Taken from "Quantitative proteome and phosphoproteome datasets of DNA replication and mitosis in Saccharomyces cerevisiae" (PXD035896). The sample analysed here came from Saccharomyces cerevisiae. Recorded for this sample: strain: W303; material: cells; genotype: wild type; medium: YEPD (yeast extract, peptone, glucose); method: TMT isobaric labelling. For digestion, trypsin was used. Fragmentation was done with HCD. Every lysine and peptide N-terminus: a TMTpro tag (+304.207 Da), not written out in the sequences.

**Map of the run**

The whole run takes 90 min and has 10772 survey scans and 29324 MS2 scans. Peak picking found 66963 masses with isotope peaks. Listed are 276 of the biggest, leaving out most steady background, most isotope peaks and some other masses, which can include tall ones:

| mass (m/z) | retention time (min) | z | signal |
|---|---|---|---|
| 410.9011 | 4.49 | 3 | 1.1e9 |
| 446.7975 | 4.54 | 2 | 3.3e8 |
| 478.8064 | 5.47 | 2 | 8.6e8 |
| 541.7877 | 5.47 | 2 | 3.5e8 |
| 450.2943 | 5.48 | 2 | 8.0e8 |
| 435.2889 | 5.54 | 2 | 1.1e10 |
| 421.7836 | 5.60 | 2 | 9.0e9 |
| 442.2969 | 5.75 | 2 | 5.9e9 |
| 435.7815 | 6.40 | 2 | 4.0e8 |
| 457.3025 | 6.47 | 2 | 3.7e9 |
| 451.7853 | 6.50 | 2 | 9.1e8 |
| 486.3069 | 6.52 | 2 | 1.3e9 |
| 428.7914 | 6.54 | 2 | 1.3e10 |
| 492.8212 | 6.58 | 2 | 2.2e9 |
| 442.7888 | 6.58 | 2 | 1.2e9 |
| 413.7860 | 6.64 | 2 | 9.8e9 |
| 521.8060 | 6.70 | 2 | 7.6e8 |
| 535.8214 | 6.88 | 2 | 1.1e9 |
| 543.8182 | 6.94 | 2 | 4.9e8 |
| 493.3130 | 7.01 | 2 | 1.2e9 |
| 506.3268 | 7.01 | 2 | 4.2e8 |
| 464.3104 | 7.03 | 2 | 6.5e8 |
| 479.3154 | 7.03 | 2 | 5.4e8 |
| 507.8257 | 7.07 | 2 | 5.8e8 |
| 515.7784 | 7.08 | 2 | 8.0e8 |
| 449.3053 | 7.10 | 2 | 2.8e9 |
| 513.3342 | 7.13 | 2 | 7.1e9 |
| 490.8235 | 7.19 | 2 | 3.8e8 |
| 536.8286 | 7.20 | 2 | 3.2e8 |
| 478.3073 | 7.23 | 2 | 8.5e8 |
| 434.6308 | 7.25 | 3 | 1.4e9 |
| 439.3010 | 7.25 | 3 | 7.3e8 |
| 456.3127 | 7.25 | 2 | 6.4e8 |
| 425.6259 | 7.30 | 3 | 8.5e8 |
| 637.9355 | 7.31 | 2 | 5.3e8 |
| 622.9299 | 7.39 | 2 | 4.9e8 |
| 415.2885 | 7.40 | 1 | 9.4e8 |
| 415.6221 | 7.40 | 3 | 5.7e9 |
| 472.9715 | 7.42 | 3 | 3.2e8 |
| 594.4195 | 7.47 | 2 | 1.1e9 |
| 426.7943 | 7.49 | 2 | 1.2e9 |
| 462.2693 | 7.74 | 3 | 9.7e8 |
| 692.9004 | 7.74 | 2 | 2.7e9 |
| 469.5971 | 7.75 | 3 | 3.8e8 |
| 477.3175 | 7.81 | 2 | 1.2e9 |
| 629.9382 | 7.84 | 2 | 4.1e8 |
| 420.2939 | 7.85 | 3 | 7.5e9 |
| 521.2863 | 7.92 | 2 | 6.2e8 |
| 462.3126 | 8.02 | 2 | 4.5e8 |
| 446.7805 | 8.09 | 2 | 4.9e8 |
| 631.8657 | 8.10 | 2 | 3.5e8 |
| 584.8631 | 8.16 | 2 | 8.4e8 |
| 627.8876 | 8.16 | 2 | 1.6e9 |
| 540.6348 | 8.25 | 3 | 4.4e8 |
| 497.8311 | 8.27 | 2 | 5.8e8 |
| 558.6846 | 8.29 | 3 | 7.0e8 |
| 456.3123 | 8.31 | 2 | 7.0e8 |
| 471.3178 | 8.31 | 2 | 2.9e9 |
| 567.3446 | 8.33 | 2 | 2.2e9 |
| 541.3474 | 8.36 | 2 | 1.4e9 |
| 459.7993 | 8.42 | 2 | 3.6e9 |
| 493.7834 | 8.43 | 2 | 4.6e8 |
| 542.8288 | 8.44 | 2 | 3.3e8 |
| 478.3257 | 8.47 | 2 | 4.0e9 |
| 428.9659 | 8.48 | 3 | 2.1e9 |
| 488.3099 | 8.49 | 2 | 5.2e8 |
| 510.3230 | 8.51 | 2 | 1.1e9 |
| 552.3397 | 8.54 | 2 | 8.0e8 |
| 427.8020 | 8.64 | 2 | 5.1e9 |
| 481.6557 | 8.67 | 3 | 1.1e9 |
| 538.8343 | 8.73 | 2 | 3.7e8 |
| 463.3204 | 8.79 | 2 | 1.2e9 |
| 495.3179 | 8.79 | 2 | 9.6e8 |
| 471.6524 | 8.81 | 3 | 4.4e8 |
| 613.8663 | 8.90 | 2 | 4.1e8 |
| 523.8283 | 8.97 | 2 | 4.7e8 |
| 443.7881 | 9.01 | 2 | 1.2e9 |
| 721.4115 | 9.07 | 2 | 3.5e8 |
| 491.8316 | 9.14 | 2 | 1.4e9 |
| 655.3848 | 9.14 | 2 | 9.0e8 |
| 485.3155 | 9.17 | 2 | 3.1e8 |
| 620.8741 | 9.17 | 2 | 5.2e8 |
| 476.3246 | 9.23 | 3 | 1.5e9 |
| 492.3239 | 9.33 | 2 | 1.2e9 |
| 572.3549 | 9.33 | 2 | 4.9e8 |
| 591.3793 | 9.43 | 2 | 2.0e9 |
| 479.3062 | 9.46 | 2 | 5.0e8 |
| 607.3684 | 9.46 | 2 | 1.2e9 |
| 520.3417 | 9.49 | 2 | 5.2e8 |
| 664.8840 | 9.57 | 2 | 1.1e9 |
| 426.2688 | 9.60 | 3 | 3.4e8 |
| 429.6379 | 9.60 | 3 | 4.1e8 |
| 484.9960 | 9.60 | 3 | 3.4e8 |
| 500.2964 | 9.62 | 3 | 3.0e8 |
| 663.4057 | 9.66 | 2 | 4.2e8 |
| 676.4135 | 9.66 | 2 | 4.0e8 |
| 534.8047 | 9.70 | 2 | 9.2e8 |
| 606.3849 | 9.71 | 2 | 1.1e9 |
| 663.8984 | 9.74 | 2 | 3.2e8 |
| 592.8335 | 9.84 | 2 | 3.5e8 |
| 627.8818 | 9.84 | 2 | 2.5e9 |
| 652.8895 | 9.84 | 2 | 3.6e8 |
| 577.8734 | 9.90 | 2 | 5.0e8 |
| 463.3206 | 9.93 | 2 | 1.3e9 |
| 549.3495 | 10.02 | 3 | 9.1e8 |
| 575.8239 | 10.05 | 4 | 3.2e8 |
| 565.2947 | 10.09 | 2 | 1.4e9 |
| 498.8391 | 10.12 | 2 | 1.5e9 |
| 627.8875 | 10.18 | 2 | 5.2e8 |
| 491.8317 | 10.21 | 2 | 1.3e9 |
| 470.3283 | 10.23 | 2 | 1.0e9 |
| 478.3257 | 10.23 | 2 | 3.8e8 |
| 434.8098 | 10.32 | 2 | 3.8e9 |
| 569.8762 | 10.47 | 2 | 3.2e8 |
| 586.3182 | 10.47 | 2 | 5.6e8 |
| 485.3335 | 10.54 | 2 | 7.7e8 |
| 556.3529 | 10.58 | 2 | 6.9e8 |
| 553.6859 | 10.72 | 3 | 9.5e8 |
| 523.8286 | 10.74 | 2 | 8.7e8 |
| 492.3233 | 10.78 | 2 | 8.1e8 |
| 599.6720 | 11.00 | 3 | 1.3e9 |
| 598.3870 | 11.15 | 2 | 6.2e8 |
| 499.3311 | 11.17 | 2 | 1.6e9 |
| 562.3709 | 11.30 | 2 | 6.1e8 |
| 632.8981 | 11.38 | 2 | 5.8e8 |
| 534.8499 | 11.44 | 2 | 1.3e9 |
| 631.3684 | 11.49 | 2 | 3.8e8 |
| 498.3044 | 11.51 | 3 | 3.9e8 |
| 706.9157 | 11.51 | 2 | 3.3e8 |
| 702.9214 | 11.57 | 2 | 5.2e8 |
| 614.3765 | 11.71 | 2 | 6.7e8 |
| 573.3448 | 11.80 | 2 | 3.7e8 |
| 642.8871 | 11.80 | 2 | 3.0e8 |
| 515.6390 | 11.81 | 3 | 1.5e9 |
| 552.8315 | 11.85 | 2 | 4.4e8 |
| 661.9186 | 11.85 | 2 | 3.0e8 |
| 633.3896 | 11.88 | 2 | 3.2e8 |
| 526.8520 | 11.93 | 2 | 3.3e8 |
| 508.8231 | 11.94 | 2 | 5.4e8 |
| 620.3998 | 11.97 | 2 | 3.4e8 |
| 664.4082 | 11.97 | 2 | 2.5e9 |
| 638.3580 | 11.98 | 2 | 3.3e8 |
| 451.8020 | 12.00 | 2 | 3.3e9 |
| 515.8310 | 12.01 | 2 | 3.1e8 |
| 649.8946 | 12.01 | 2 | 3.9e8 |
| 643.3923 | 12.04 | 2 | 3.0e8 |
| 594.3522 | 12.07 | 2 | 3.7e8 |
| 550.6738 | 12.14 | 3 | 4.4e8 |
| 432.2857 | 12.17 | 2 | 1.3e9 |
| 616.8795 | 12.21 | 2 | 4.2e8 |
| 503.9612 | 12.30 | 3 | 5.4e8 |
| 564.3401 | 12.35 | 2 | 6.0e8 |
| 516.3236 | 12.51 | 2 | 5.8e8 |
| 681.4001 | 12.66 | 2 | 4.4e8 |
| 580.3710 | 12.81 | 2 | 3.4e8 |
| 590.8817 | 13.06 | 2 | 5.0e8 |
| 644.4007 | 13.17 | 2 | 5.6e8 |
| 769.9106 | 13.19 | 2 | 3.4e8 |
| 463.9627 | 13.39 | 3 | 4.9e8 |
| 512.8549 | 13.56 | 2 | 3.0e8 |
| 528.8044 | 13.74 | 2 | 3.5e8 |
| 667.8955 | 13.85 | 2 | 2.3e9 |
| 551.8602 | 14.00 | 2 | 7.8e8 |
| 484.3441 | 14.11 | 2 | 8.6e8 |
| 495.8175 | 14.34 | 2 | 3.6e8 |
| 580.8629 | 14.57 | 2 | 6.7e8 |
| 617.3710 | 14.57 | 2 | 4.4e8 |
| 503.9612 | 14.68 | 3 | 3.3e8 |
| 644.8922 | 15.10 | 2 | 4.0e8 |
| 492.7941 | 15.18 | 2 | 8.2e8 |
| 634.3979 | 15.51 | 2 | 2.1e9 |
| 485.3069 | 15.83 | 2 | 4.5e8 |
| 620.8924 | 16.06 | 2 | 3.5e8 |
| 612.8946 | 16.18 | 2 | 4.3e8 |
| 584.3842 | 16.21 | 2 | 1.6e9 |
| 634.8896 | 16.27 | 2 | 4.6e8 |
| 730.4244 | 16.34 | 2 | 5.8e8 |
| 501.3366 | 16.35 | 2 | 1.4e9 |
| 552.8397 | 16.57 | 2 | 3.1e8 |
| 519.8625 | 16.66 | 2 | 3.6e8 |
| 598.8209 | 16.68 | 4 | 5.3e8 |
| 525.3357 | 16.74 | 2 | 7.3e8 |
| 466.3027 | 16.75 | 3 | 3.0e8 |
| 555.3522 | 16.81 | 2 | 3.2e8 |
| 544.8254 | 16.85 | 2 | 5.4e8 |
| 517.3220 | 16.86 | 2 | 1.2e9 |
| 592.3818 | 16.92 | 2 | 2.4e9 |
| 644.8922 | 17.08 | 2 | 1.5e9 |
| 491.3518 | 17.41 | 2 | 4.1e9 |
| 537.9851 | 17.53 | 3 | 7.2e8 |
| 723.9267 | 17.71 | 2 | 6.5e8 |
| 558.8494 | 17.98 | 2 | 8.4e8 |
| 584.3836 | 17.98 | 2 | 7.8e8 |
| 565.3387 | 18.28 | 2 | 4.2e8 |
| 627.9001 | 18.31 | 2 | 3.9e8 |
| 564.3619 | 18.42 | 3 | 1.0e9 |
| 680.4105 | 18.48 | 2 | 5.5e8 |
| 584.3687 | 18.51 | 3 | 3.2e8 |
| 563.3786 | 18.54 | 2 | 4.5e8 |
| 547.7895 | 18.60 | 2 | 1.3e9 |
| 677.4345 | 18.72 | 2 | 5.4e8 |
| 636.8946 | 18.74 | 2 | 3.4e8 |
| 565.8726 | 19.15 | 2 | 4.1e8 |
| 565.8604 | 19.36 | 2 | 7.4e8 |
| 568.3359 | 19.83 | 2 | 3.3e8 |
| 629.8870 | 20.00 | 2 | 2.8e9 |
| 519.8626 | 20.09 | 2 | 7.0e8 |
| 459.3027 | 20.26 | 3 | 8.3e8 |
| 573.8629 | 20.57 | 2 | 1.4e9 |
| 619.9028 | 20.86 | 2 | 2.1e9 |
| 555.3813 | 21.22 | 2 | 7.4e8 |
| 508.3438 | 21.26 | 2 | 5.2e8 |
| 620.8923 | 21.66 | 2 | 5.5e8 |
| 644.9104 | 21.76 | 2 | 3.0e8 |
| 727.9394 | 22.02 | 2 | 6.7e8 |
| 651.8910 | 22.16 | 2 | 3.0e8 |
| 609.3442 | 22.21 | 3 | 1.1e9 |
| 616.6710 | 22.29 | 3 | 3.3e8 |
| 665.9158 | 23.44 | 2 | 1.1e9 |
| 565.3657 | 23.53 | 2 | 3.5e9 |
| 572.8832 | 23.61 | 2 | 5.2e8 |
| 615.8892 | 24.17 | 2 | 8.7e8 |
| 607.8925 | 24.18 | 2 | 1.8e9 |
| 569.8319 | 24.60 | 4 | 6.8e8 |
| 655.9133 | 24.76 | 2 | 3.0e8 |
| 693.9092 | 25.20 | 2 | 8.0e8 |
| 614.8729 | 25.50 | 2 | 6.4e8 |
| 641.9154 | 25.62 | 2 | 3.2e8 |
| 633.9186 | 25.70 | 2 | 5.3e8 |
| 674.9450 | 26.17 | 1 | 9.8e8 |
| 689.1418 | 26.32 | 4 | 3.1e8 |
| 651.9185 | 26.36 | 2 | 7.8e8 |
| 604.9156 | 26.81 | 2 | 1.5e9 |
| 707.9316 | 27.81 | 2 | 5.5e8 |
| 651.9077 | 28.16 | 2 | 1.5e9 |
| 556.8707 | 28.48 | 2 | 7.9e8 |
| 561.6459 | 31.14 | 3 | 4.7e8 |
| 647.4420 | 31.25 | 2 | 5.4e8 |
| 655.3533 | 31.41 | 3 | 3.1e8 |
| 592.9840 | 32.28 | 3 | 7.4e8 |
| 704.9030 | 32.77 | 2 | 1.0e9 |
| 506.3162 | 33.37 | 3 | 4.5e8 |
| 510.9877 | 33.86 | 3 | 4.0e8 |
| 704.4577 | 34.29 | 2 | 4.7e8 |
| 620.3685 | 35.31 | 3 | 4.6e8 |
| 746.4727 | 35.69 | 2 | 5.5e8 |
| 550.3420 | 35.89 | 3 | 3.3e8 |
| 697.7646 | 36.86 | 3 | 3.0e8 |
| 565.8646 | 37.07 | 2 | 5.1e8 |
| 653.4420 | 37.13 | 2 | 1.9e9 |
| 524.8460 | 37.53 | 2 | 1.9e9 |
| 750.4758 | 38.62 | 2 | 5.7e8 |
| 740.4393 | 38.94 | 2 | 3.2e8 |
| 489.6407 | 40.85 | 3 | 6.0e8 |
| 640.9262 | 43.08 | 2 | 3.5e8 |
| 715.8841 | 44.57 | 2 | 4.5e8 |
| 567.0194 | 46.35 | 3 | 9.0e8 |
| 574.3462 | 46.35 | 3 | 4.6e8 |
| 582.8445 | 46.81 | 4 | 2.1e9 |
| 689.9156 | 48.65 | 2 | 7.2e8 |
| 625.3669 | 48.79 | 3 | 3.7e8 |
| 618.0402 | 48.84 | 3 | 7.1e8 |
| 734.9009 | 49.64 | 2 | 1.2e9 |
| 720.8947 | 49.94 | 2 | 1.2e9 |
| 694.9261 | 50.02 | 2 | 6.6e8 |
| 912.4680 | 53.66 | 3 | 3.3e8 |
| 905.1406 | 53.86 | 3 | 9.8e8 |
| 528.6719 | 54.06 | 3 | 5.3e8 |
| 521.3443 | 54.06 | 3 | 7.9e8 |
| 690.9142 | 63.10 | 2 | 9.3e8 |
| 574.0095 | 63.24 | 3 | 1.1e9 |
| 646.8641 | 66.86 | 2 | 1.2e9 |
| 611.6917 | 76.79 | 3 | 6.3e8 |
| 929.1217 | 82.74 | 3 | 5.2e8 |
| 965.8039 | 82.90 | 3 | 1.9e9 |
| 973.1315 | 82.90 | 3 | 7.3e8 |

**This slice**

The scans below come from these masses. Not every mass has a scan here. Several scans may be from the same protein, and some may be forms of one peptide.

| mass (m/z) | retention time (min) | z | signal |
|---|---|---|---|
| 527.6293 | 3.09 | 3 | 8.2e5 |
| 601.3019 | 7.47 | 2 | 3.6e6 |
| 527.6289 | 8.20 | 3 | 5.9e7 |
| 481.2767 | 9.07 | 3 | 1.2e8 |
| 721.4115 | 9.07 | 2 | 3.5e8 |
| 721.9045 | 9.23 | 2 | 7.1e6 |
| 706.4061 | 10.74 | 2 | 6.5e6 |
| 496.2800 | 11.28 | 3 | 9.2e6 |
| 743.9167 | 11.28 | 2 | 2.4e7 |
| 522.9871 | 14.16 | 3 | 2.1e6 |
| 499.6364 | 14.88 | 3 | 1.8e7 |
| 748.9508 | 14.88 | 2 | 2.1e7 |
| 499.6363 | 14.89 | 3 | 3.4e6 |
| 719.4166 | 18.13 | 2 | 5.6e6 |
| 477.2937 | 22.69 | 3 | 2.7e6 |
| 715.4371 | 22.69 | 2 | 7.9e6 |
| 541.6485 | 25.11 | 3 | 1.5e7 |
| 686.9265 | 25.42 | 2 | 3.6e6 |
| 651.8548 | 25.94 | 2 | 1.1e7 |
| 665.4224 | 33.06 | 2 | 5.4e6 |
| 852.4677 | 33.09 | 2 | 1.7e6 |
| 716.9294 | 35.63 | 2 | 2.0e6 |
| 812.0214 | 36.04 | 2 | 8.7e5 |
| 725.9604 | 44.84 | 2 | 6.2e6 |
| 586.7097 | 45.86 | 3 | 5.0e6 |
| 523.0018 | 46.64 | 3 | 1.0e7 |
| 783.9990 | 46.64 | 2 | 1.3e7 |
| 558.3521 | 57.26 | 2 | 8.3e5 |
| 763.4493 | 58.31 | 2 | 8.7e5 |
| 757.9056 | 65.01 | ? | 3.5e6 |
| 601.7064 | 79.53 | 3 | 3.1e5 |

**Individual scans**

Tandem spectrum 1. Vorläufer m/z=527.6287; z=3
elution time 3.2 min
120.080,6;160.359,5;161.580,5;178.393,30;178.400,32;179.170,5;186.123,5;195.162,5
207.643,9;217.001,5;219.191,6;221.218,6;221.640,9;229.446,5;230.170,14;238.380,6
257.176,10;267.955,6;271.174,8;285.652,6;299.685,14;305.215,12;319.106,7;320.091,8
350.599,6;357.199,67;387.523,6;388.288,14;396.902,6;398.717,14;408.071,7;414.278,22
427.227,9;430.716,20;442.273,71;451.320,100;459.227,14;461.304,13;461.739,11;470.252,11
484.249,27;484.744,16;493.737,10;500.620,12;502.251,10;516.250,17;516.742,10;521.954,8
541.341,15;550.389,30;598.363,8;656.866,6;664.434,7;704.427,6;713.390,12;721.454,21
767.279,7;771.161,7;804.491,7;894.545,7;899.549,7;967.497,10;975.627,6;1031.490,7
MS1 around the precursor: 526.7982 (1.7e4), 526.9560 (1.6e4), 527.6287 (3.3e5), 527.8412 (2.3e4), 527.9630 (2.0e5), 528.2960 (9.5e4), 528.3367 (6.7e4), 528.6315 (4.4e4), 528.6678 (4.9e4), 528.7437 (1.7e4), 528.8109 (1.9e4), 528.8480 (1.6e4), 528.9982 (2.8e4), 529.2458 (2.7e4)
Peaks accounted for: {"y1": 451.320, "y2": 550.389, "y3": 664.434, "y4": 721.454, "b1": 442.273, "b1^2": 221.640, "b2": 541.341, "b2^2": 271.174, "b3": 598.363, "b3^2": 299.685, "b4": 713.390, "b4^2": 357.199, "b5^2": 430.716, "b6^2": 459.227, "b7": 1031.490, "b7^2": 516.250, "y4-17": 704.427, "y5-64": 804.491, "b7-64": 967.497, "a1": 414.278, "prec-17^3": 521.954, "int. M[+15.9949]GN": 319.106, "int. GDM[+15.9949]": 320.091, "tag ion": 305.215}
Likeliest peptide: HVGDM[+15.9949]GNVK (99%)
From: Superoxide dismutase [Cu-Zn] (SOD1, P00445)

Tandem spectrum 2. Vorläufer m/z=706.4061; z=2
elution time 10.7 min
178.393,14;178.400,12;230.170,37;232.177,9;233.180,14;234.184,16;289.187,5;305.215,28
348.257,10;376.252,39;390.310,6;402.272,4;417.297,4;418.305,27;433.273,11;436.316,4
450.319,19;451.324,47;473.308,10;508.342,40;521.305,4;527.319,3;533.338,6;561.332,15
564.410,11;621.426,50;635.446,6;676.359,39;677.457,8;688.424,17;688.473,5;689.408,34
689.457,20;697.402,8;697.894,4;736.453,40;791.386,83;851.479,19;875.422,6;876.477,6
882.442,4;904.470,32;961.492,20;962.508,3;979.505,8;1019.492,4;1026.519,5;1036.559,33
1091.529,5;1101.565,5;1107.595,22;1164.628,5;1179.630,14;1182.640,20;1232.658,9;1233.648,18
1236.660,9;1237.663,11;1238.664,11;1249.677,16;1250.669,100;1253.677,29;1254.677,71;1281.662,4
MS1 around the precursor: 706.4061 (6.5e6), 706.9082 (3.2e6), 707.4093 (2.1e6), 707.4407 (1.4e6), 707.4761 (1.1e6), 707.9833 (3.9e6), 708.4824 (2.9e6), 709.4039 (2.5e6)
Peaks accounted for: {"y1": 451.324, "y2": 508.342, "y3": 621.426, "y4": 736.453, "y5": 851.479, "y7": 1036.559, "b1": 376.252, "b2": 433.273, "b3": 561.332, "b4": 676.359, "b5": 791.386, "b6": 904.470, "b7": 961.492, "y6-17": 962.508, "a1": 348.257, "a3": 533.338, "a6": 876.477, "prec-18^2": 697.402, "prec-17^2": 697.894, "tag ion": 305.215}
Likeliest peptide: AGQDDLGK (99%)
From: Superoxide dismutase [Cu-Zn] (SOD1, P00445)

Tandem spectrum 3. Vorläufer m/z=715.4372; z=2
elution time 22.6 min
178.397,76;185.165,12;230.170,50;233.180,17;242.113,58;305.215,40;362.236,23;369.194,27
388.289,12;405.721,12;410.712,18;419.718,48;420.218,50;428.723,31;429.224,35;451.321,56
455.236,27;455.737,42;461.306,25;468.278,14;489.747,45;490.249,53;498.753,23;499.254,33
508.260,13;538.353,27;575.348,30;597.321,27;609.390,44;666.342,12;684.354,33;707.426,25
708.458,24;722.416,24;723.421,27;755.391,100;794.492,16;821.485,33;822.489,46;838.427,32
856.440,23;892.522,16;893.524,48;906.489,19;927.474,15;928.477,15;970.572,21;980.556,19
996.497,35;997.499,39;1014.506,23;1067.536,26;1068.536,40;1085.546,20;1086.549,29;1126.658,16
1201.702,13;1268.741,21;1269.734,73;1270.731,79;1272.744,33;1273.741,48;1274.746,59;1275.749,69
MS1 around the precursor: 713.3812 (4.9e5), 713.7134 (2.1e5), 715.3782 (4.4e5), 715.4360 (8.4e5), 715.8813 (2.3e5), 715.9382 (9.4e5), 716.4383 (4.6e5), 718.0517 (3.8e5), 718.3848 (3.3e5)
Peaks accounted for: {"y1": 451.321, "y2": 538.353, "y3": 609.390, "y4": 708.458, "b1": 362.236, "b2": 461.306, "b3": 575.348, "b4": 722.416, "b5": 821.485, "b6": 892.522, "tag ion": 305.215}
Likeliest peptide: GVNFVASK (90%)
From: Malate dehydrogenase, mitochondrial (MDH1, P17505)

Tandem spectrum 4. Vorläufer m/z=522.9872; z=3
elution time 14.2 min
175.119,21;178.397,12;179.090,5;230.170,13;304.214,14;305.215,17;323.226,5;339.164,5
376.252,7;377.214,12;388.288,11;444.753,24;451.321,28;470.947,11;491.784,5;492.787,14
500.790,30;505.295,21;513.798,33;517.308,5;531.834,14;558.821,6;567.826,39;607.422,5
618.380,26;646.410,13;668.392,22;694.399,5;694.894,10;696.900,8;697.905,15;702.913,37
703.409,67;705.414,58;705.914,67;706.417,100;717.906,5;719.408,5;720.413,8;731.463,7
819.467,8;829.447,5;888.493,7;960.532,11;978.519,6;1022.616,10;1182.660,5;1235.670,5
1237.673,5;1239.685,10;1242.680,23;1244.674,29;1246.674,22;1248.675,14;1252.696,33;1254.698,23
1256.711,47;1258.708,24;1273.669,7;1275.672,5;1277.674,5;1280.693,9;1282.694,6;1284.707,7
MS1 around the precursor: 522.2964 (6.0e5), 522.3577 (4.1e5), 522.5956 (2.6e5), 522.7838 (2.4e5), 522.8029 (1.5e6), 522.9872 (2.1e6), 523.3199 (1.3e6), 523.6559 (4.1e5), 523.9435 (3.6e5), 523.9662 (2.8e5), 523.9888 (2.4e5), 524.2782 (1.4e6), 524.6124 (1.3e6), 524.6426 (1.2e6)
Peaks accounted for: {"y1": 451.321, "y2": 607.422, "y2^2": 304.214, "y6^2": 531.834, "b1": 376.252, "b2": 505.295, "b3": 618.380, "b4": 731.463, "b6": 960.532, "b7^2": 558.821, "y4-17": 819.467, "prec-17^3": 517.308, "tag ion": 305.215}
Likeliest peptide: AELLNDRK (99%)
From: DNA-directed RNA polymerase II subunit RPB11 (RPB11, P38902)

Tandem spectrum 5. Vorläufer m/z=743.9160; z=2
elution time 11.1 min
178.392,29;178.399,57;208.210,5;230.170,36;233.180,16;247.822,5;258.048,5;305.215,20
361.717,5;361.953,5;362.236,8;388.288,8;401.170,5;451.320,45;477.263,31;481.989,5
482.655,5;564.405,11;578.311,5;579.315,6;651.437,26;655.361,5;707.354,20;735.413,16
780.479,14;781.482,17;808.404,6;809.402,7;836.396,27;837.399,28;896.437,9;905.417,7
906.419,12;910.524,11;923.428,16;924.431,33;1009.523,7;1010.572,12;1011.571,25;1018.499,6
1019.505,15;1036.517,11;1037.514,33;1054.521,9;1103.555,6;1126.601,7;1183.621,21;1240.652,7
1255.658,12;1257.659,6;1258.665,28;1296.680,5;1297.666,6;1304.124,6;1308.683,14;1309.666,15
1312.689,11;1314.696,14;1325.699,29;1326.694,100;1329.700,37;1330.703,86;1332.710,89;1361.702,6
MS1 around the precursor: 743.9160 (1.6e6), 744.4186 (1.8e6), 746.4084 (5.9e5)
Peaks accounted for: {"y1": 451.320, "y2": 564.405, "y3": 651.437, "y4": 780.479, "y6": 1010.572, "b1": 362.236, "b2": 477.263, "b3": 578.311, "b4": 707.354, "b5": 836.396, "b6": 923.428, "b7": 1036.517, "b6-18": 905.417, "b7-18": 1018.499, "a5": 808.404, "tag ion": 305.215, "b5 isotope": 837.399}
Likeliest peptide: GDTEESLK (99%)
From: Superoxide dismutase [Cu-Zn] (SOD1, P00445)

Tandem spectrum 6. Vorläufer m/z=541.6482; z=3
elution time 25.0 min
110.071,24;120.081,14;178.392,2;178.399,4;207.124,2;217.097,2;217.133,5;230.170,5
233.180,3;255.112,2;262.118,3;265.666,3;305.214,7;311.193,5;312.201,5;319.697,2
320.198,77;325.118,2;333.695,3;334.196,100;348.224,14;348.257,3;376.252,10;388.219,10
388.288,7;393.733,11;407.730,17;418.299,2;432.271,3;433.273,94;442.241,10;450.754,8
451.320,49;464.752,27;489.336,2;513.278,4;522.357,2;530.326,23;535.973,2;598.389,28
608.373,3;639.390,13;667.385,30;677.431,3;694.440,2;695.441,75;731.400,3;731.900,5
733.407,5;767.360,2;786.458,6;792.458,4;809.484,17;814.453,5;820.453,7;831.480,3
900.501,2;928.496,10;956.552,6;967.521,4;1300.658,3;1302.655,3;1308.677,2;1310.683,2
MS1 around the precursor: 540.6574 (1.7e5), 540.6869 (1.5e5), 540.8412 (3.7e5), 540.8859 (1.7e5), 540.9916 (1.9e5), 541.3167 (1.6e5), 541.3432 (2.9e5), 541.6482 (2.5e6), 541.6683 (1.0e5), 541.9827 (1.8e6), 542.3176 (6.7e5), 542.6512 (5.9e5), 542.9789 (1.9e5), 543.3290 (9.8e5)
Peaks accounted for: {"y1": 451.320, "y2": 598.389, "y3": 695.441, "y3^2": 348.224, "y4": 809.484, "y5": 956.552, "b1": 376.252, "b2": 433.273, "b3": 530.326, "b4": 667.385, "b4^2": 334.196, "b5": 814.453, "b5^2": 407.730, "b6": 928.496, "b6^2": 464.752, "b7^2": 513.278, "y3-18": 677.431, "y4-17": 792.458, "a1": 348.257, "a4": 639.390, "a5": 786.458, "a6": 900.501, "prec-17^3": 535.973, "int. FN": 262.118, "imm. H": 110.071, "imm. F": 120.081, "tag ion": 305.214}
Likeliest peptide: AGPHFNPFK (99%)
From: Superoxide dismutase [Cu-Zn] (SOD1, P00445)

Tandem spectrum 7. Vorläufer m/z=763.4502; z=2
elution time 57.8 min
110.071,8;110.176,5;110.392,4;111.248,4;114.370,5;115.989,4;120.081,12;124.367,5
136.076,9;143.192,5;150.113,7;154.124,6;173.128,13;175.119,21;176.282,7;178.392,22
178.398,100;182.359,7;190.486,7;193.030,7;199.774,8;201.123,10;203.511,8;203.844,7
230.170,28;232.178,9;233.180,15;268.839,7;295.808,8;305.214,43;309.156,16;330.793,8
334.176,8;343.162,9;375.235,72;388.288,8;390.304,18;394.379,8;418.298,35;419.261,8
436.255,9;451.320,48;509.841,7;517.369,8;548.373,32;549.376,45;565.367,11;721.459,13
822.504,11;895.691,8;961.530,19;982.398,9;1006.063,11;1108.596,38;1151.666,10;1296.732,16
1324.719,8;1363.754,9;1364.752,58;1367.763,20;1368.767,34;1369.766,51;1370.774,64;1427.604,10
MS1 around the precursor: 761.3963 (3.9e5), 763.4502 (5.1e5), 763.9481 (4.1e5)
Peaks accounted for: {"y1": 175.119, "y3": 375.235, "y9": 961.530, "y10": 1108.596, "b1": 418.298, "b2": 565.367, "b4": 721.459, "b5": 822.504, "b8": 1151.666, "a1": 390.304, "imm. F": 120.081, "tag ion": 305.214}
Likeliest peptide: LFGVTTLDSIR (99%)
From: Malate dehydrogenase, mitochondrial (MDH1, P17505)

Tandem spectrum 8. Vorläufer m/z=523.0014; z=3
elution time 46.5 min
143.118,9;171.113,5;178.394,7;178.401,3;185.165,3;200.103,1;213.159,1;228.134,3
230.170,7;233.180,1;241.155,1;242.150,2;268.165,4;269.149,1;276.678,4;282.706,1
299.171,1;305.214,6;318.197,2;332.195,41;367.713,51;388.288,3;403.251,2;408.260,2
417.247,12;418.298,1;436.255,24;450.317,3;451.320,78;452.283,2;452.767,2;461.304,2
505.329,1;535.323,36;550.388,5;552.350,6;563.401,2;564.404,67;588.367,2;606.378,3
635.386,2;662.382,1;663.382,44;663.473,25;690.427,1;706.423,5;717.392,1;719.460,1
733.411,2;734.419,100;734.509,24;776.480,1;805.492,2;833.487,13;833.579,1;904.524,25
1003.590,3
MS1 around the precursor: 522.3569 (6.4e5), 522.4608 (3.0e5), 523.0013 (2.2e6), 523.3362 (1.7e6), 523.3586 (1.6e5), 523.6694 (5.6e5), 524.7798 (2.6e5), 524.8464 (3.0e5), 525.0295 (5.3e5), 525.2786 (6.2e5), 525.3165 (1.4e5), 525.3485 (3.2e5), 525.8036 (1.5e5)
Peaks accounted for: {"y1": 451.320, "y2": 564.404, "y2^2": 282.706, "y3": 663.473, "y4": 734.509, "y5": 833.579, "b1": 436.255, "b2": 535.323, "b3": 663.382, "b4": 734.419, "b5": 833.487, "b6": 904.524, "b7": 1003.590, "b4-17": 717.392, "a1": 408.260, "a3": 635.386, "a4": 706.423, "a5": 805.492, "int. AV-28": 143.118, "int. AV": 171.113, "int. VL-28": 185.165, "int. QA": 200.103, "int. VL": 213.159, "int. VQ": 228.134, "int. AVA": 242.150, "int. VQA": 299.171, "tag ion": 305.214}
Likeliest peptide: MVQAVAVLK (99%)
From: Superoxide dismutase [Cu-Zn] (SOD1, P00445)

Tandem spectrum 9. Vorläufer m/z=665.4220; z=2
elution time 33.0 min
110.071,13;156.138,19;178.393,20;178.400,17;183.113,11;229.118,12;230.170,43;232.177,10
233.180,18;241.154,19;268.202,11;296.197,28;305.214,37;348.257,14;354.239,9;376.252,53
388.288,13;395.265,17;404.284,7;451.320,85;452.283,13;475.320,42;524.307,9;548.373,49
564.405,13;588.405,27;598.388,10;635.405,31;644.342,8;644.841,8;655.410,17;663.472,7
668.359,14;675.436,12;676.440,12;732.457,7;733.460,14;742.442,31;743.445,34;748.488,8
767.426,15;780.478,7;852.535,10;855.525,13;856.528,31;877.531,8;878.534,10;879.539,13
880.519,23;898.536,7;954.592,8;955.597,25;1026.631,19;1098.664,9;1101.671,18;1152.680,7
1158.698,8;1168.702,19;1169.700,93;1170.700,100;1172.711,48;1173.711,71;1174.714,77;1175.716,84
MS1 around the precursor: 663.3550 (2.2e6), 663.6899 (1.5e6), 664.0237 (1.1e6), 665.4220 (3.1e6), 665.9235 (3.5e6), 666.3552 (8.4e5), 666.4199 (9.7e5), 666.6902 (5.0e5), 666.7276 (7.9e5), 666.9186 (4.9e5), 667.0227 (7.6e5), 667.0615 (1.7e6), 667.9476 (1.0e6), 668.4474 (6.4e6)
Peaks accounted for: {"y1": 451.320, "y2": 598.388, "y3": 655.410, "y4": 742.442, "y5": 855.525, "y6": 954.592, "b1": 376.252, "b2": 475.320, "b3": 588.405, "b4": 675.436, "b5": 732.457, "a1": 348.257, "tag ion": 305.214}
Likeliest peptide: AVLSGFK (99%)
From: Malate dehydrogenase, mitochondrial (MDH1, P17505)

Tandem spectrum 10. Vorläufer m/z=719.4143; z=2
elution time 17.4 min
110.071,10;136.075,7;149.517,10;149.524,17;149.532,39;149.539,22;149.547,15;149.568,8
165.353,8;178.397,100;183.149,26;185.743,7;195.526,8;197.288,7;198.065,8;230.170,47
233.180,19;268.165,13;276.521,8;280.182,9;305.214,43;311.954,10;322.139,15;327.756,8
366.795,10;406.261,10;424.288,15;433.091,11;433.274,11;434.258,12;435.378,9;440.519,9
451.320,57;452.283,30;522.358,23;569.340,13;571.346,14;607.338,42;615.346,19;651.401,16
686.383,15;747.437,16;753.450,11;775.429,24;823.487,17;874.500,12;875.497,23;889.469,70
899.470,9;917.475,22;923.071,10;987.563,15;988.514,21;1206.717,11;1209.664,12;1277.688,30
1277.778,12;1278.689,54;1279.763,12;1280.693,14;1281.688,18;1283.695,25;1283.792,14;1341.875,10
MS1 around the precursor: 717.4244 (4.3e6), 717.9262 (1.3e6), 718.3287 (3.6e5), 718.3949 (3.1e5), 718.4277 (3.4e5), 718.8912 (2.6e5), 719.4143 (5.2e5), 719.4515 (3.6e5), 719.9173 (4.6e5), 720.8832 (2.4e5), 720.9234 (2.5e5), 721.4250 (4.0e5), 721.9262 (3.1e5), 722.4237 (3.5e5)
Peaks accounted for: {"y1": 451.320, "y2": 522.358, "y3": 651.401, "y5": 823.487, "b1": 452.283, "b2": 615.346, "b3": 686.383, "a1": 424.288, "imm. Y": 136.075, "tag ion": 305.214}
Likeliest peptide: FYATEAK (85%); else something unlisted (15%)
From: Aspartate aminotransferase (AAT2, A7A0T3)

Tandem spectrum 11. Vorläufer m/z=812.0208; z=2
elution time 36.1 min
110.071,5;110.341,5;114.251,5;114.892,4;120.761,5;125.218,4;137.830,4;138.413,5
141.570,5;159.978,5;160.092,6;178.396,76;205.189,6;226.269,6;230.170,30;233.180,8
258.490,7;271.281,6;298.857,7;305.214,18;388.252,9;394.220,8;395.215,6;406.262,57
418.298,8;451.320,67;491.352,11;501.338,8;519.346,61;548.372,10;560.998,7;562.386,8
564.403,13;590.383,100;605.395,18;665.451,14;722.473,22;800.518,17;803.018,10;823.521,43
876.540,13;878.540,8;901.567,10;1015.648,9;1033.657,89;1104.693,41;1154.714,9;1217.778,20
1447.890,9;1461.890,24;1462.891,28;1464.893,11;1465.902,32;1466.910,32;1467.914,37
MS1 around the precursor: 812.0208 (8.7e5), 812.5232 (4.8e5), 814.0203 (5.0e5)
Peaks accounted for: {"y1": 451.320, "y2": 564.403, "y3": 665.451, "y4": 722.473, "y5": 823.521, "y7": 1033.657, "y8": 1104.693, "y9": 1217.778, "b1": 406.262, "b2": 519.346, "b3": 590.383, "b5": 800.518, "b6": 901.567, "y7-18": 1015.648, "b2-18": 501.338, "b9-18": 1154.714, "a2": 491.352, "a3": 562.386, "prec-18^2": 803.018, "tag ion": 305.214}
Likeliest peptide: TIAPITGTIK (99%)
From: Cytochrome c oxidase subunit 9, mitochondrial (COX9, P07255)

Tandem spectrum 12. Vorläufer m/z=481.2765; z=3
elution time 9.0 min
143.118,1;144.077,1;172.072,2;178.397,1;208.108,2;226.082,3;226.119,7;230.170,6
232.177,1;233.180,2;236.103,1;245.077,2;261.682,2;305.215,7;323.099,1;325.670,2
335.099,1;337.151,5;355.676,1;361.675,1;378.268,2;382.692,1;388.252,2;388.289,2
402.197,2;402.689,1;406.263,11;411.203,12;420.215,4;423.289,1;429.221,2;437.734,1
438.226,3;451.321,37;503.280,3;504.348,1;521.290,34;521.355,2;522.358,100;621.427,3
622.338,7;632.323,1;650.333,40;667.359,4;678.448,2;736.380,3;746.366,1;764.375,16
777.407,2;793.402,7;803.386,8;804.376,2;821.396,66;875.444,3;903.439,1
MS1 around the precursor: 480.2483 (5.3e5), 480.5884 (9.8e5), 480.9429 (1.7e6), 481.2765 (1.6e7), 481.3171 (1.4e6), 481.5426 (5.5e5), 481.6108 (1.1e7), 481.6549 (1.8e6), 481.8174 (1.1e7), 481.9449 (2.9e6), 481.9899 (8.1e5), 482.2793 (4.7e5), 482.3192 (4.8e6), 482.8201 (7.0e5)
Peaks accounted for: {"y1": 451.321, "y2": 522.358, "y2^2": 261.682, "y3": 621.427, "y4": 678.448, "b1": 406.263, "b2": 521.290, "b3": 650.333, "b4": 764.375, "b5": 821.396, "y2-18": 504.348, "b2-18": 503.280, "b3-18": 632.323, "b4-18": 746.366, "b5-18": 803.386, "b5-17": 804.376, "b6-17": 903.439, "a1": 378.268, "a3": 622.338, "a4": 736.380, "a5": 793.402, "int. NG-28": 144.077, "int. NG": 172.072, "int. DE": 245.077, "tag ion": 305.215}
Likeliest peptide: TDENGVAK (99%)
From: Superoxide dismutase [Cu-Zn] (SOD1, P00445)

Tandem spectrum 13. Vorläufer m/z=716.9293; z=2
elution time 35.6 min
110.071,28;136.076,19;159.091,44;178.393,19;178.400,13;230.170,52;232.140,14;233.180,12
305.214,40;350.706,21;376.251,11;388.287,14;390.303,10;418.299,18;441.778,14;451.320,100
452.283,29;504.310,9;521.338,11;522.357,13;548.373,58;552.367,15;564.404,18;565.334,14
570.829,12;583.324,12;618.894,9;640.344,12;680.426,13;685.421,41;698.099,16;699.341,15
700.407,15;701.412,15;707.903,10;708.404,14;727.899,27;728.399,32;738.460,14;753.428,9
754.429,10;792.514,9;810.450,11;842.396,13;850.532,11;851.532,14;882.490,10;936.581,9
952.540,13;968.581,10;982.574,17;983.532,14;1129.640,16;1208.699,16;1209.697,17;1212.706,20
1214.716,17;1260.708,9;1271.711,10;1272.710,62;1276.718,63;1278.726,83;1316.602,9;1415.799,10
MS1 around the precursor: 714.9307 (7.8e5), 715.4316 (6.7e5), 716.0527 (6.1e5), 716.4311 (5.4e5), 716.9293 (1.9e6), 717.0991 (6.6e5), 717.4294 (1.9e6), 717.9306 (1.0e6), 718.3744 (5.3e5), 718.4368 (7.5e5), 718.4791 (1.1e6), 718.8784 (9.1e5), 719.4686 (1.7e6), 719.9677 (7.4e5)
Peaks accounted for: {"y1": 451.320, "y2": 552.367, "y4": 680.426, "y6": 850.532, "b1": 452.283, "b2": 583.324, "b3": 640.344, "b4": 753.428, "b5": 810.450, "tag ion": 305.214}
Likeliest peptide: FMGLGATK (99%)
From: Homoaconitase, mitochondrial (LYS4, P49367)

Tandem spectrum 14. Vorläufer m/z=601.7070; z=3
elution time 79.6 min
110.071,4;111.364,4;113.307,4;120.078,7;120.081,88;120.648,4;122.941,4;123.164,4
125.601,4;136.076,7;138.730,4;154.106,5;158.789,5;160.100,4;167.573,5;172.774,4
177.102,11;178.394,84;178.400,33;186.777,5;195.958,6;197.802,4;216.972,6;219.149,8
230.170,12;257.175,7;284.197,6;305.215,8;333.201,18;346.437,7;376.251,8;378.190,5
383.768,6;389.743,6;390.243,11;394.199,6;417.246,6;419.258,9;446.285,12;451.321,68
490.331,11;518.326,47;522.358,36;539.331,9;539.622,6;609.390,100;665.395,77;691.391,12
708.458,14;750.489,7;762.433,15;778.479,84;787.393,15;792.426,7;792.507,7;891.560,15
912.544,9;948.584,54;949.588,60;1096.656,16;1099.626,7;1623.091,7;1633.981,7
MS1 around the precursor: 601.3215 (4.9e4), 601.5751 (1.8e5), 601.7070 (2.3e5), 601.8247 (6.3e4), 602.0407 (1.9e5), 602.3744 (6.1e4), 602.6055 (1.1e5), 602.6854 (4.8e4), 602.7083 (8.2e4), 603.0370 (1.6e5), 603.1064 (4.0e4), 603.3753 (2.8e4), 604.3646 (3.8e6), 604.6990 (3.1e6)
Peaks accounted for: {"y1": 451.321, "y2": 522.358, "y3": 609.390, "y4": 708.458, "y6": 912.544, "b1": 419.258, "b2": 518.326, "b3": 665.395, "b4": 778.479, "b5": 891.560, "b6": 948.584, "a2": 490.331, "a4": 750.489, "int. LLG": 284.197, "imm. F": 120.081, "tag ion": 305.215, "b6 isotope": 949.588}
Likeliest peptide: NVFLLGFVSAK (99%)
From: ATP-dependent helicase NAM7 (NAM7, P30771)

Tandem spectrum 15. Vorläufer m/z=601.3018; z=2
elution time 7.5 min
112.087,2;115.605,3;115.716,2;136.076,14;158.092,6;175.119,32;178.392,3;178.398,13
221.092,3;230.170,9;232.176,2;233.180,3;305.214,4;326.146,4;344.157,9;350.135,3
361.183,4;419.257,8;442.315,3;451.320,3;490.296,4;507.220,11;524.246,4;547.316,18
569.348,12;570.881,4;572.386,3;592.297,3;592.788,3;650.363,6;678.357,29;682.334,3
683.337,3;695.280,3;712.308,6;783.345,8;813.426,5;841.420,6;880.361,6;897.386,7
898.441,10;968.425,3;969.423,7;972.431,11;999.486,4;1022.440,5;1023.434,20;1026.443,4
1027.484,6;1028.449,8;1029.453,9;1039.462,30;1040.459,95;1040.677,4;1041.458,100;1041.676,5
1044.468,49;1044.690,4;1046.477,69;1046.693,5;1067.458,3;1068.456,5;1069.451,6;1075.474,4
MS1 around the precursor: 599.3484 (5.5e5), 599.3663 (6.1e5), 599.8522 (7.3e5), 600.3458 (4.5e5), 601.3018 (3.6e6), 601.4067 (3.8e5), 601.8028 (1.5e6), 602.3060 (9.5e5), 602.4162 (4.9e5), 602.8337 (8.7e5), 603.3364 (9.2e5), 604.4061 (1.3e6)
Peaks accounted for: {"y1": 175.119, "y3": 361.183, "y4": 524.246, "y6": 712.308, "y7": 783.345, "b1": 419.257, "b2": 490.296, "b3": 547.316, "b4": 678.357, "b5": 841.420, "b6": 898.441, "b7": 1027.484, "y1-17": 158.092, "y3-17": 344.157, "y4-17": 507.220, "y6-17": 695.280, "a4": 650.363, "a5": 813.426, "a7": 999.486, "prec-18^2": 592.297, "prec-17^2": 592.788, "int. YGE": 350.135, "imm. R-17": 112.087, "imm. Y": 136.076, "tag ion": 305.214}
Likeliest peptide: NAGMYGER (99%)
From: Aspartate aminotransferase (AAT2, A7A0T3)

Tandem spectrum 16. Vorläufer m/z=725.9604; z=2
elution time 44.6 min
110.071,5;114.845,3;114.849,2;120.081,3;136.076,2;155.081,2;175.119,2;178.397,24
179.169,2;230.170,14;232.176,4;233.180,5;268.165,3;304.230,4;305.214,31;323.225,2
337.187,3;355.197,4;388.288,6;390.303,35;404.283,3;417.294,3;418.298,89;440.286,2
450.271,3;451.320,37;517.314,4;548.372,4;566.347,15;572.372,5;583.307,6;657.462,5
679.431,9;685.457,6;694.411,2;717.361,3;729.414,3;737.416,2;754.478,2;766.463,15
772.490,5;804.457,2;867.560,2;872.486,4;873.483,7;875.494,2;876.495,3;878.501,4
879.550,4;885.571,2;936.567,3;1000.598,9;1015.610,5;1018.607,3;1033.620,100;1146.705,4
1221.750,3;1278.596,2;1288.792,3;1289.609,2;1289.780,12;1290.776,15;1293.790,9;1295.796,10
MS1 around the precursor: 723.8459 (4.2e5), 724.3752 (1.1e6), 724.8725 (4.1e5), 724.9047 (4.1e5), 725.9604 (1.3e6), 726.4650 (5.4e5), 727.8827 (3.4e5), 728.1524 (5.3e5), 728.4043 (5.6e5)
Peaks accounted for: {"y1": 451.320, "y2": 566.347, "y3": 679.431, "y4": 766.463, "y5": 879.550, "y6": 936.567, "y7": 1033.620, "y7^2": 517.314, "b1": 418.298, "b3": 572.372, "b4": 685.457, "b5": 772.490, "b6": 885.571, "b7": 1000.598, "y7-18": 1015.610, "b5-18": 754.478, "b6-18": 867.560, "a1": 390.303, "a4": 657.462, "int. PG": 155.081, "int. PGL": 268.165, "int. PGLS": 355.197, "int. PGLSID": 583.307, "tag ion": 305.214}
Likeliest peptide: LPGLSIDK (99%)
From: RNA polymerase II subunit A C-terminal domain phosphatase SSU72 (SSU72, P53538)

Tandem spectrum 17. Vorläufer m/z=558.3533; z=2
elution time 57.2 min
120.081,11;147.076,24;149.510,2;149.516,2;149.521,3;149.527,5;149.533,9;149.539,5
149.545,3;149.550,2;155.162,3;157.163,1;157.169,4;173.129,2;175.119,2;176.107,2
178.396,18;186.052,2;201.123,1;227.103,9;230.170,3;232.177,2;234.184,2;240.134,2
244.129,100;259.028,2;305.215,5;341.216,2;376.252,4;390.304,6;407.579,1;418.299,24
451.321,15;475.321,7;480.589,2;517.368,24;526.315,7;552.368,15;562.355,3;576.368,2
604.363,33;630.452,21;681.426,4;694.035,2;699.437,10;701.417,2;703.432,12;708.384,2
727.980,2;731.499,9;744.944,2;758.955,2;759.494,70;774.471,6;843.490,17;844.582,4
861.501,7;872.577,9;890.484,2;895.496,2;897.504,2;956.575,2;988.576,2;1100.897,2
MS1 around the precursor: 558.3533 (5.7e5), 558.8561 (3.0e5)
Peaks accounted for: {"y1": 147.076, "y2": 244.129, "b1": 418.299, "b2": 517.368, "b3": 630.452, "b4": 759.494, "b5": 872.577, "y2-17": 227.103, "a1": 390.304, "a4": 731.499, "a5": 844.582, "tag ion": 305.215}
Likeliest peptide: LVLEIPQ (98%)
From: Probable quinone oxidoreductase (ZTA1, P38230)
Probably mixed in: AVEVASLFTK (3+), giving y1 451.321, b2 475.321, y2 552.368, b3 604.363, y3 699.437, b4 703.432, b5 774.471, b6 861.501

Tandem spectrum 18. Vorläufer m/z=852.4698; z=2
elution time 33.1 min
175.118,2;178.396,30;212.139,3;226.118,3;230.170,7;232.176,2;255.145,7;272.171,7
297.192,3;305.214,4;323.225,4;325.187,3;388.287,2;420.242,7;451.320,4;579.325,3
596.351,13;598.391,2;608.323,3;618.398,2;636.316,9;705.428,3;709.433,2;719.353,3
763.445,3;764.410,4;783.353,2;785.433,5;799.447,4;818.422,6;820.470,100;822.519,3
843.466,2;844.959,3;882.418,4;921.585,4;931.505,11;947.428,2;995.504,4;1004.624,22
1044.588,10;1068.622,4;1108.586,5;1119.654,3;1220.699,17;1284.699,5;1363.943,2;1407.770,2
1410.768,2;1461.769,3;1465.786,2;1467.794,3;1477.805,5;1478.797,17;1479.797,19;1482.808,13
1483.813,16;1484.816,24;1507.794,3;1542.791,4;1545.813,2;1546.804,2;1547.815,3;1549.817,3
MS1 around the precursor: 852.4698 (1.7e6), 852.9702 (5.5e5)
Peaks accounted for: {"y1": 175.118, "y2": 272.171, "y6": 596.351, "y7": 709.433, "y8": 822.519, "y9": 921.585, "y10": 1068.622, "y12": 1284.699, "b1": 420.242, "b3": 636.316, "b4": 783.353, "b5": 882.418, "b6": 995.504, "b7": 1108.586, "y2-17": 255.145, "y6-17": 579.325, "y10-64": 1004.624, "y11-64": 1119.654, "y12-64": 1220.699, "b4-64": 719.353, "b5-64": 818.422, "b6-64": 931.505, "b7-64": 1044.588, "a3": 608.323, "prec-64^2": 820.470, "prec-18^2": 843.466, "tag ion": 305.214}
Likeliest peptide: DTDM[+15.9949]VLIPAGVPR (99%)
From: Malate dehydrogenase, mitochondrial (MDH1, P17505)

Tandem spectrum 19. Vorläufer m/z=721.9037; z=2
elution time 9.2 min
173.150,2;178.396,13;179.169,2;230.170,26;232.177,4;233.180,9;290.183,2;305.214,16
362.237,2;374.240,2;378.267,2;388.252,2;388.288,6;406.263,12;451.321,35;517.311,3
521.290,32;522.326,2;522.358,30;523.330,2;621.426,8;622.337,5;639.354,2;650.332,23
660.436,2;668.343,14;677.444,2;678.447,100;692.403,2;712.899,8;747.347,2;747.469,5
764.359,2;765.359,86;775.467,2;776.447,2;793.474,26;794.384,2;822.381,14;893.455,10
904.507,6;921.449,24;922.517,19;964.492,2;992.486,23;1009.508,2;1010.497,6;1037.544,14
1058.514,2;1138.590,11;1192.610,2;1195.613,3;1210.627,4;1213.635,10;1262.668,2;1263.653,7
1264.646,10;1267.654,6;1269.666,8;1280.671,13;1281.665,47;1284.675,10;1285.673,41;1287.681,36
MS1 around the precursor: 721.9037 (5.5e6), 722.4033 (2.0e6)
Against scan 12, the neutral mass is about 0.99 Da heavier. Recurring here: that scan's b1, b2, b3, y1, y2, y3 and y4. Shifted by that mass: that scan's b4 to 765.359, b5 to 822.381.
Peaks accounted for: {"y1": 451.321, "y2": 522.358, "y3": 621.426, "y4": 678.447, "y5": 793.474, "y6": 922.517, "y7": 1037.544, "b1": 406.263, "b2": 521.290, "b3": 650.332, "b4": 765.359, "b5": 822.381, "b6": 921.449, "b7": 992.486, "y4-18": 660.436, "y5-17": 776.447, "y6-18": 904.507, "b4-18": 747.347, "a1": 378.267, "a3": 622.337, "a5": 794.384, "a6": 893.455, "a7": 964.492, "prec-18^2": 712.899, "tag ion": 305.214}
Likeliest peptide: TDEN[+0.9840]GVAK (99%)
From: Superoxide dismutase [Cu-Zn] (SOD1, P00445)

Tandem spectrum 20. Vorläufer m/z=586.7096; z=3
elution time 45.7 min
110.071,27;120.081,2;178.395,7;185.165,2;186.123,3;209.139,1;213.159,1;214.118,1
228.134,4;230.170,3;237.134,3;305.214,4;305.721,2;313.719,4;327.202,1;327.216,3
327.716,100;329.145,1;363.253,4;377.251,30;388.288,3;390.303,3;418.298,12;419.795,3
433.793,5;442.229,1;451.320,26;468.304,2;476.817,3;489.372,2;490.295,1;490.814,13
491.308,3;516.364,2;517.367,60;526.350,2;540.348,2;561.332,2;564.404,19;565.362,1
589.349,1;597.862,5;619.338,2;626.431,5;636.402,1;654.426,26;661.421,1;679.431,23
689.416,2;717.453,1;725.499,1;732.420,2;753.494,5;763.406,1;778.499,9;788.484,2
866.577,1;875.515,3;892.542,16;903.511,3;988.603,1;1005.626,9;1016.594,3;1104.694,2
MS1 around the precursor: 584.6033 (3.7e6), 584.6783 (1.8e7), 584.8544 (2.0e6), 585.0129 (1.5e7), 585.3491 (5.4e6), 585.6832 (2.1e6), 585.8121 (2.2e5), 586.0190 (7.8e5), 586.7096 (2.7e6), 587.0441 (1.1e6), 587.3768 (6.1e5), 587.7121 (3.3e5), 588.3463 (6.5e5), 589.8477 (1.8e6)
Peaks accounted for: {"y1": 451.320, "y2": 564.404, "y3": 679.431, "y4": 778.499, "y5": 892.542, "y6": 1005.626, "y7": 1104.694, "b1": 418.298, "b2": 517.367, "b3": 654.426, "b3^2": 327.716, "b4": 753.494, "b4^2": 377.251, "b5": 866.577, "b5^2": 433.793, "b6^2": 490.814, "b7^2": 540.348, "b8^2": 597.862, "y3-18": 661.421, "y5-17": 875.515, "y6-17": 988.603, "b8-17^2": 589.349, "a1": 390.303, "a2": 489.372, "a3": 626.431, "a4": 725.499, "int. VI-28": 185.165, "int. NV-28": 186.123, "int. VH-28": 209.139, "int. VI": 213.159, "int. NV": 214.118, "int. IN": 228.134, "int. VH": 237.134, "int. VIN": 327.202, "int. NVD": 329.145, "int. INVD": 442.229, "imm. H": 110.071, "tag ion": 305.214}
Likeliest peptide: IVHVINVDIK (99%)
From: RNA polymerase II subunit A C-terminal domain phosphatase SSU72 (SSU72, P53538)

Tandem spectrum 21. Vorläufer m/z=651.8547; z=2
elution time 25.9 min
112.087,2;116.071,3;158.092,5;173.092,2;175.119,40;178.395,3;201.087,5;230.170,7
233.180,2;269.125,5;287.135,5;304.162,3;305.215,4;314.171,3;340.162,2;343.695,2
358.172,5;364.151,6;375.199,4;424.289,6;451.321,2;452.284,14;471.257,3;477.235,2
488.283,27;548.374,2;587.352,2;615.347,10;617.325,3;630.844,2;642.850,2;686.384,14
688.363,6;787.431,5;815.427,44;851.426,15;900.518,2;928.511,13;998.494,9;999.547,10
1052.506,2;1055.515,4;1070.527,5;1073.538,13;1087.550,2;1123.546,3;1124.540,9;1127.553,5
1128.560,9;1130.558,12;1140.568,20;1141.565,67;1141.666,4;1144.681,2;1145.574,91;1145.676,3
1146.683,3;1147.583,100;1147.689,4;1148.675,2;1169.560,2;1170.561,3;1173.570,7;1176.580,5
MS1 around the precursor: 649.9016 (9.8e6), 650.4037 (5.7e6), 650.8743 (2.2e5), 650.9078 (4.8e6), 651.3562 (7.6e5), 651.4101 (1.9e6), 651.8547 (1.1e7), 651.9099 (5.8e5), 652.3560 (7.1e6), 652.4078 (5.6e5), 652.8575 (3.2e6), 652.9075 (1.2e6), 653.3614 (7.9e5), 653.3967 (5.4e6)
Peaks accounted for: {"y1": 175.119, "y2": 304.162, "y3": 375.199, "y4": 488.283, "y5": 617.325, "y6": 688.363, "y7": 851.426, "b1": 452.284, "b2": 615.347, "b3": 686.384, "b4": 815.427, "b5": 928.511, "b6": 999.547, "y1-17": 158.092, "y2-17": 287.135, "y3-17": 358.172, "y4-17": 471.257, "a1": 424.289, "a2": 587.352, "a4": 787.431, "a5": 900.518, "prec-18^2": 642.850, "int. AEL": 314.171, "int. YAE": 364.151, "int. YAEL": 477.235, "imm. R-17": 112.087, "tag ion": 305.215}
Likeliest peptide: FYAELAER (99%)
From: Cytochrome c oxidase subunit 9, mitochondrial (COX9, P07255)

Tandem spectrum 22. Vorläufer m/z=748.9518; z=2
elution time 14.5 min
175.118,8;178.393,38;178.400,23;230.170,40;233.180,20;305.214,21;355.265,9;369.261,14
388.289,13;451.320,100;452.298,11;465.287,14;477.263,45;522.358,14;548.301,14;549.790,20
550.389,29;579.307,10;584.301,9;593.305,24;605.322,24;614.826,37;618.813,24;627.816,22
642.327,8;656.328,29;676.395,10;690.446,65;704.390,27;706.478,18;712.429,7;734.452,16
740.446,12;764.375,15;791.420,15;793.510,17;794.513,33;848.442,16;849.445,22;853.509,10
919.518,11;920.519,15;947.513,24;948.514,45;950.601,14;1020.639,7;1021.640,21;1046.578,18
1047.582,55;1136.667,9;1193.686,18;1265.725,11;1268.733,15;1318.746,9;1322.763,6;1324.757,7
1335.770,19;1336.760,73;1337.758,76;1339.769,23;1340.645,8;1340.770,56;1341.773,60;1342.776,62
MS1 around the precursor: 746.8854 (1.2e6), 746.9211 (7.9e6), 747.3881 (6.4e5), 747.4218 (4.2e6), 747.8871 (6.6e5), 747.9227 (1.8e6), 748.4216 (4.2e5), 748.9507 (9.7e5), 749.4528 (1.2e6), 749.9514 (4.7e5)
Peaks accounted for: {"y1": 451.320, "y2": 550.389, "y4": 706.478, "y5": 793.510, "y8": 1020.639, "b2": 477.263, "b3": 548.301, "b4": 605.322, "b5": 704.390, "b6": 791.420, "b7": 848.442, "b8": 947.513, "b9": 1046.578, "a5": 676.395, "a8": 919.518, "tag ion": 305.214}
Likeliest peptide: GDAGVSGVVK (99%)
From: Superoxide dismutase [Cu-Zn] (SOD1, P00445)

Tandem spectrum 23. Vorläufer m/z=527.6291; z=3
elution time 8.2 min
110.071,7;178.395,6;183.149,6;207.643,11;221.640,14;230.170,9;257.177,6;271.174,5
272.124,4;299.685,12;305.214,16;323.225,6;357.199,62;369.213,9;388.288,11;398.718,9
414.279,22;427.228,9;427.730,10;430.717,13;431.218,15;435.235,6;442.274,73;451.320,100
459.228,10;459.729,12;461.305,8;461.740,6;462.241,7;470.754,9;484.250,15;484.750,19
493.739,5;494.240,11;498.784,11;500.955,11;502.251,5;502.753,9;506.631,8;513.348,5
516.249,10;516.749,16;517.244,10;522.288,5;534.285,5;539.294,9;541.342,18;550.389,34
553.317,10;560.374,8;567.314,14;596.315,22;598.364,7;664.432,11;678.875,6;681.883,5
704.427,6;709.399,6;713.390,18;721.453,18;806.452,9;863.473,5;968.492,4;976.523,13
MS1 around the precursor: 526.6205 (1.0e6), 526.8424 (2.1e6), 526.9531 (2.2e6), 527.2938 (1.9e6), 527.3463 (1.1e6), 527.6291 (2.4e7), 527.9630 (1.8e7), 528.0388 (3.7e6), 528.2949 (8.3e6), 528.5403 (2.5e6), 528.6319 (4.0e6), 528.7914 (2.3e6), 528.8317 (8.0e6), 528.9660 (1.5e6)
The same precursor as scan 1, but 5 min later. Recurring here: scan 1's b4^2, b5^2, b6^2, b7^2, y1, y2, y3 and y4.
Peaks accounted for: {"y1": 451.320, "y2": 550.389, "y3": 664.432, "y4": 721.453, "b1": 442.274, "b1^2": 221.640, "b2": 541.342, "b2^2": 271.174, "b3": 598.364, "b3^2": 299.685, "b4": 713.390, "b4^2": 357.199, "b5^2": 430.717, "b6^2": 459.228, "b7^2": 516.249, "y4-17": 704.427, "a1": 414.279, "a2": 513.348, "int. VGD": 272.124, "imm. H": 110.071, "tag ion": 305.214}
Likeliest peptide: HVGDM[+15.9949]GNVK (99%)
From: Superoxide dismutase [Cu-Zn] (SOD1, P00445)

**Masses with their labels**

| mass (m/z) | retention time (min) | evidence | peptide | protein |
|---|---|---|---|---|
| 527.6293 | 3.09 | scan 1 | HVGDM[+15.9949]GNVK | SOD1 |
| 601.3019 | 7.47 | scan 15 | NAGMYGER | AAT2 |
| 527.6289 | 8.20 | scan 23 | HVGDM[+15.9949]GNVK | SOD1 |
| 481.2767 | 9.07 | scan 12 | TDENGVAK | SOD1 |
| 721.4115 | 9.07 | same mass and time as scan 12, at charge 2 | TDENGVAK | SOD1 |
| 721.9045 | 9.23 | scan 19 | TDEN[+0.9840]GVAK | SOD1 |
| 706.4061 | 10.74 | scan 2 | AGQDDLGK | SOD1 |
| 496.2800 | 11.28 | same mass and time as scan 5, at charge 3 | GDTEESLK | SOD1 |
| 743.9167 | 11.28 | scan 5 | GDTEESLK | SOD1 |
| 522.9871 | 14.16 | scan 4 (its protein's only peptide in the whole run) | AELLNDRK | RPB11 (rests on one peptide) |
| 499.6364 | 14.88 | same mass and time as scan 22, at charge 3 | GDAGVSGVVK | SOD1 |
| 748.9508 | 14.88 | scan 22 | GDAGVSGVVK | SOD1 |
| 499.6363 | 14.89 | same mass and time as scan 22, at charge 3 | GDAGVSGVVK | SOD1 |
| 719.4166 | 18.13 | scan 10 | FYATEAK | AAT2 |
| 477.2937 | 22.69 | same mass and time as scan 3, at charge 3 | GVNFVASK | MDH1 |
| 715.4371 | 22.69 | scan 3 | GVNFVASK | MDH1 |
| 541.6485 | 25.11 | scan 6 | AGPHFNPFK | SOD1 |
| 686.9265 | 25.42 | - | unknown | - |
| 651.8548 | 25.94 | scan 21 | FYAELAER | COX9 |
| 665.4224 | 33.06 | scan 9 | AVLSGFK | MDH1 |
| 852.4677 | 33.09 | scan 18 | DTDM[+15.9949]VLIPAGVPR | MDH1 |
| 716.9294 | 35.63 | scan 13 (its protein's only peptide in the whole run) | FMGLGATK | LYS4 (rests on one peptide) |
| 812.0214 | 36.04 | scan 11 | TIAPITGTIK | COX9 |
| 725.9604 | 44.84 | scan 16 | LPGLSIDK | SSU72 |
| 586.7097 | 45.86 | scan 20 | IVHVINVDIK | SSU72 |
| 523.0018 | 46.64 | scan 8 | MVQAVAVLK | SOD1 |
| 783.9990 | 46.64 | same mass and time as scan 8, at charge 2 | MVQAVAVLK | SOD1 |
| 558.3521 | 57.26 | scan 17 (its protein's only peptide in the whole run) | LVLEIPQ | ZTA1 (rests on one peptide) |
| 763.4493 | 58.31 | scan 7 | LFGVTTLDSIR | MDH1 |
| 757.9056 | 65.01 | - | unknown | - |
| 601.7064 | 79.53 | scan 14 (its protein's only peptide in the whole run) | NVFLLGFVSAK | NAM7 (rests on one peptide) |

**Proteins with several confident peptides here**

- Scans 1, 2, 5, 6, 8, 12, 19, 22 and 23: 7 peptides of Superoxide dismutase [Cu-Zn] (SOD1, P00445). These scans cover residues 1-19, 61-69, 81-97 and 122-137 of its 154 residues.
- Scans 3, 7, 9 and 18: 4 peptides of Malate dehydrogenase, mitochondrial (MDH1, P17505). These scans cover residues 87-99, 161-171, 255-261 and 327-334 of its 334 residues.
- Scans 10 and 15: 2 peptides of Aspartate aminotransferase (AAT2, A7A0T3). These scans cover residues 256-263 and 411-417 of its 418 residues.
- Scans 11 and 21: 2 peptides of Cytochrome c oxidase subunit 9, mitochondrial (COX9, P07255). These scans cover residues 2-11 and 47-54 of its 59 residues.
- Scans 16 and 20: 2 peptides of RNA polymerase II subunit A C-terminal domain phosphatase SSU72 (SSU72, P53538). These scans cover residues 47-54 and 136-145 of its 206 residues.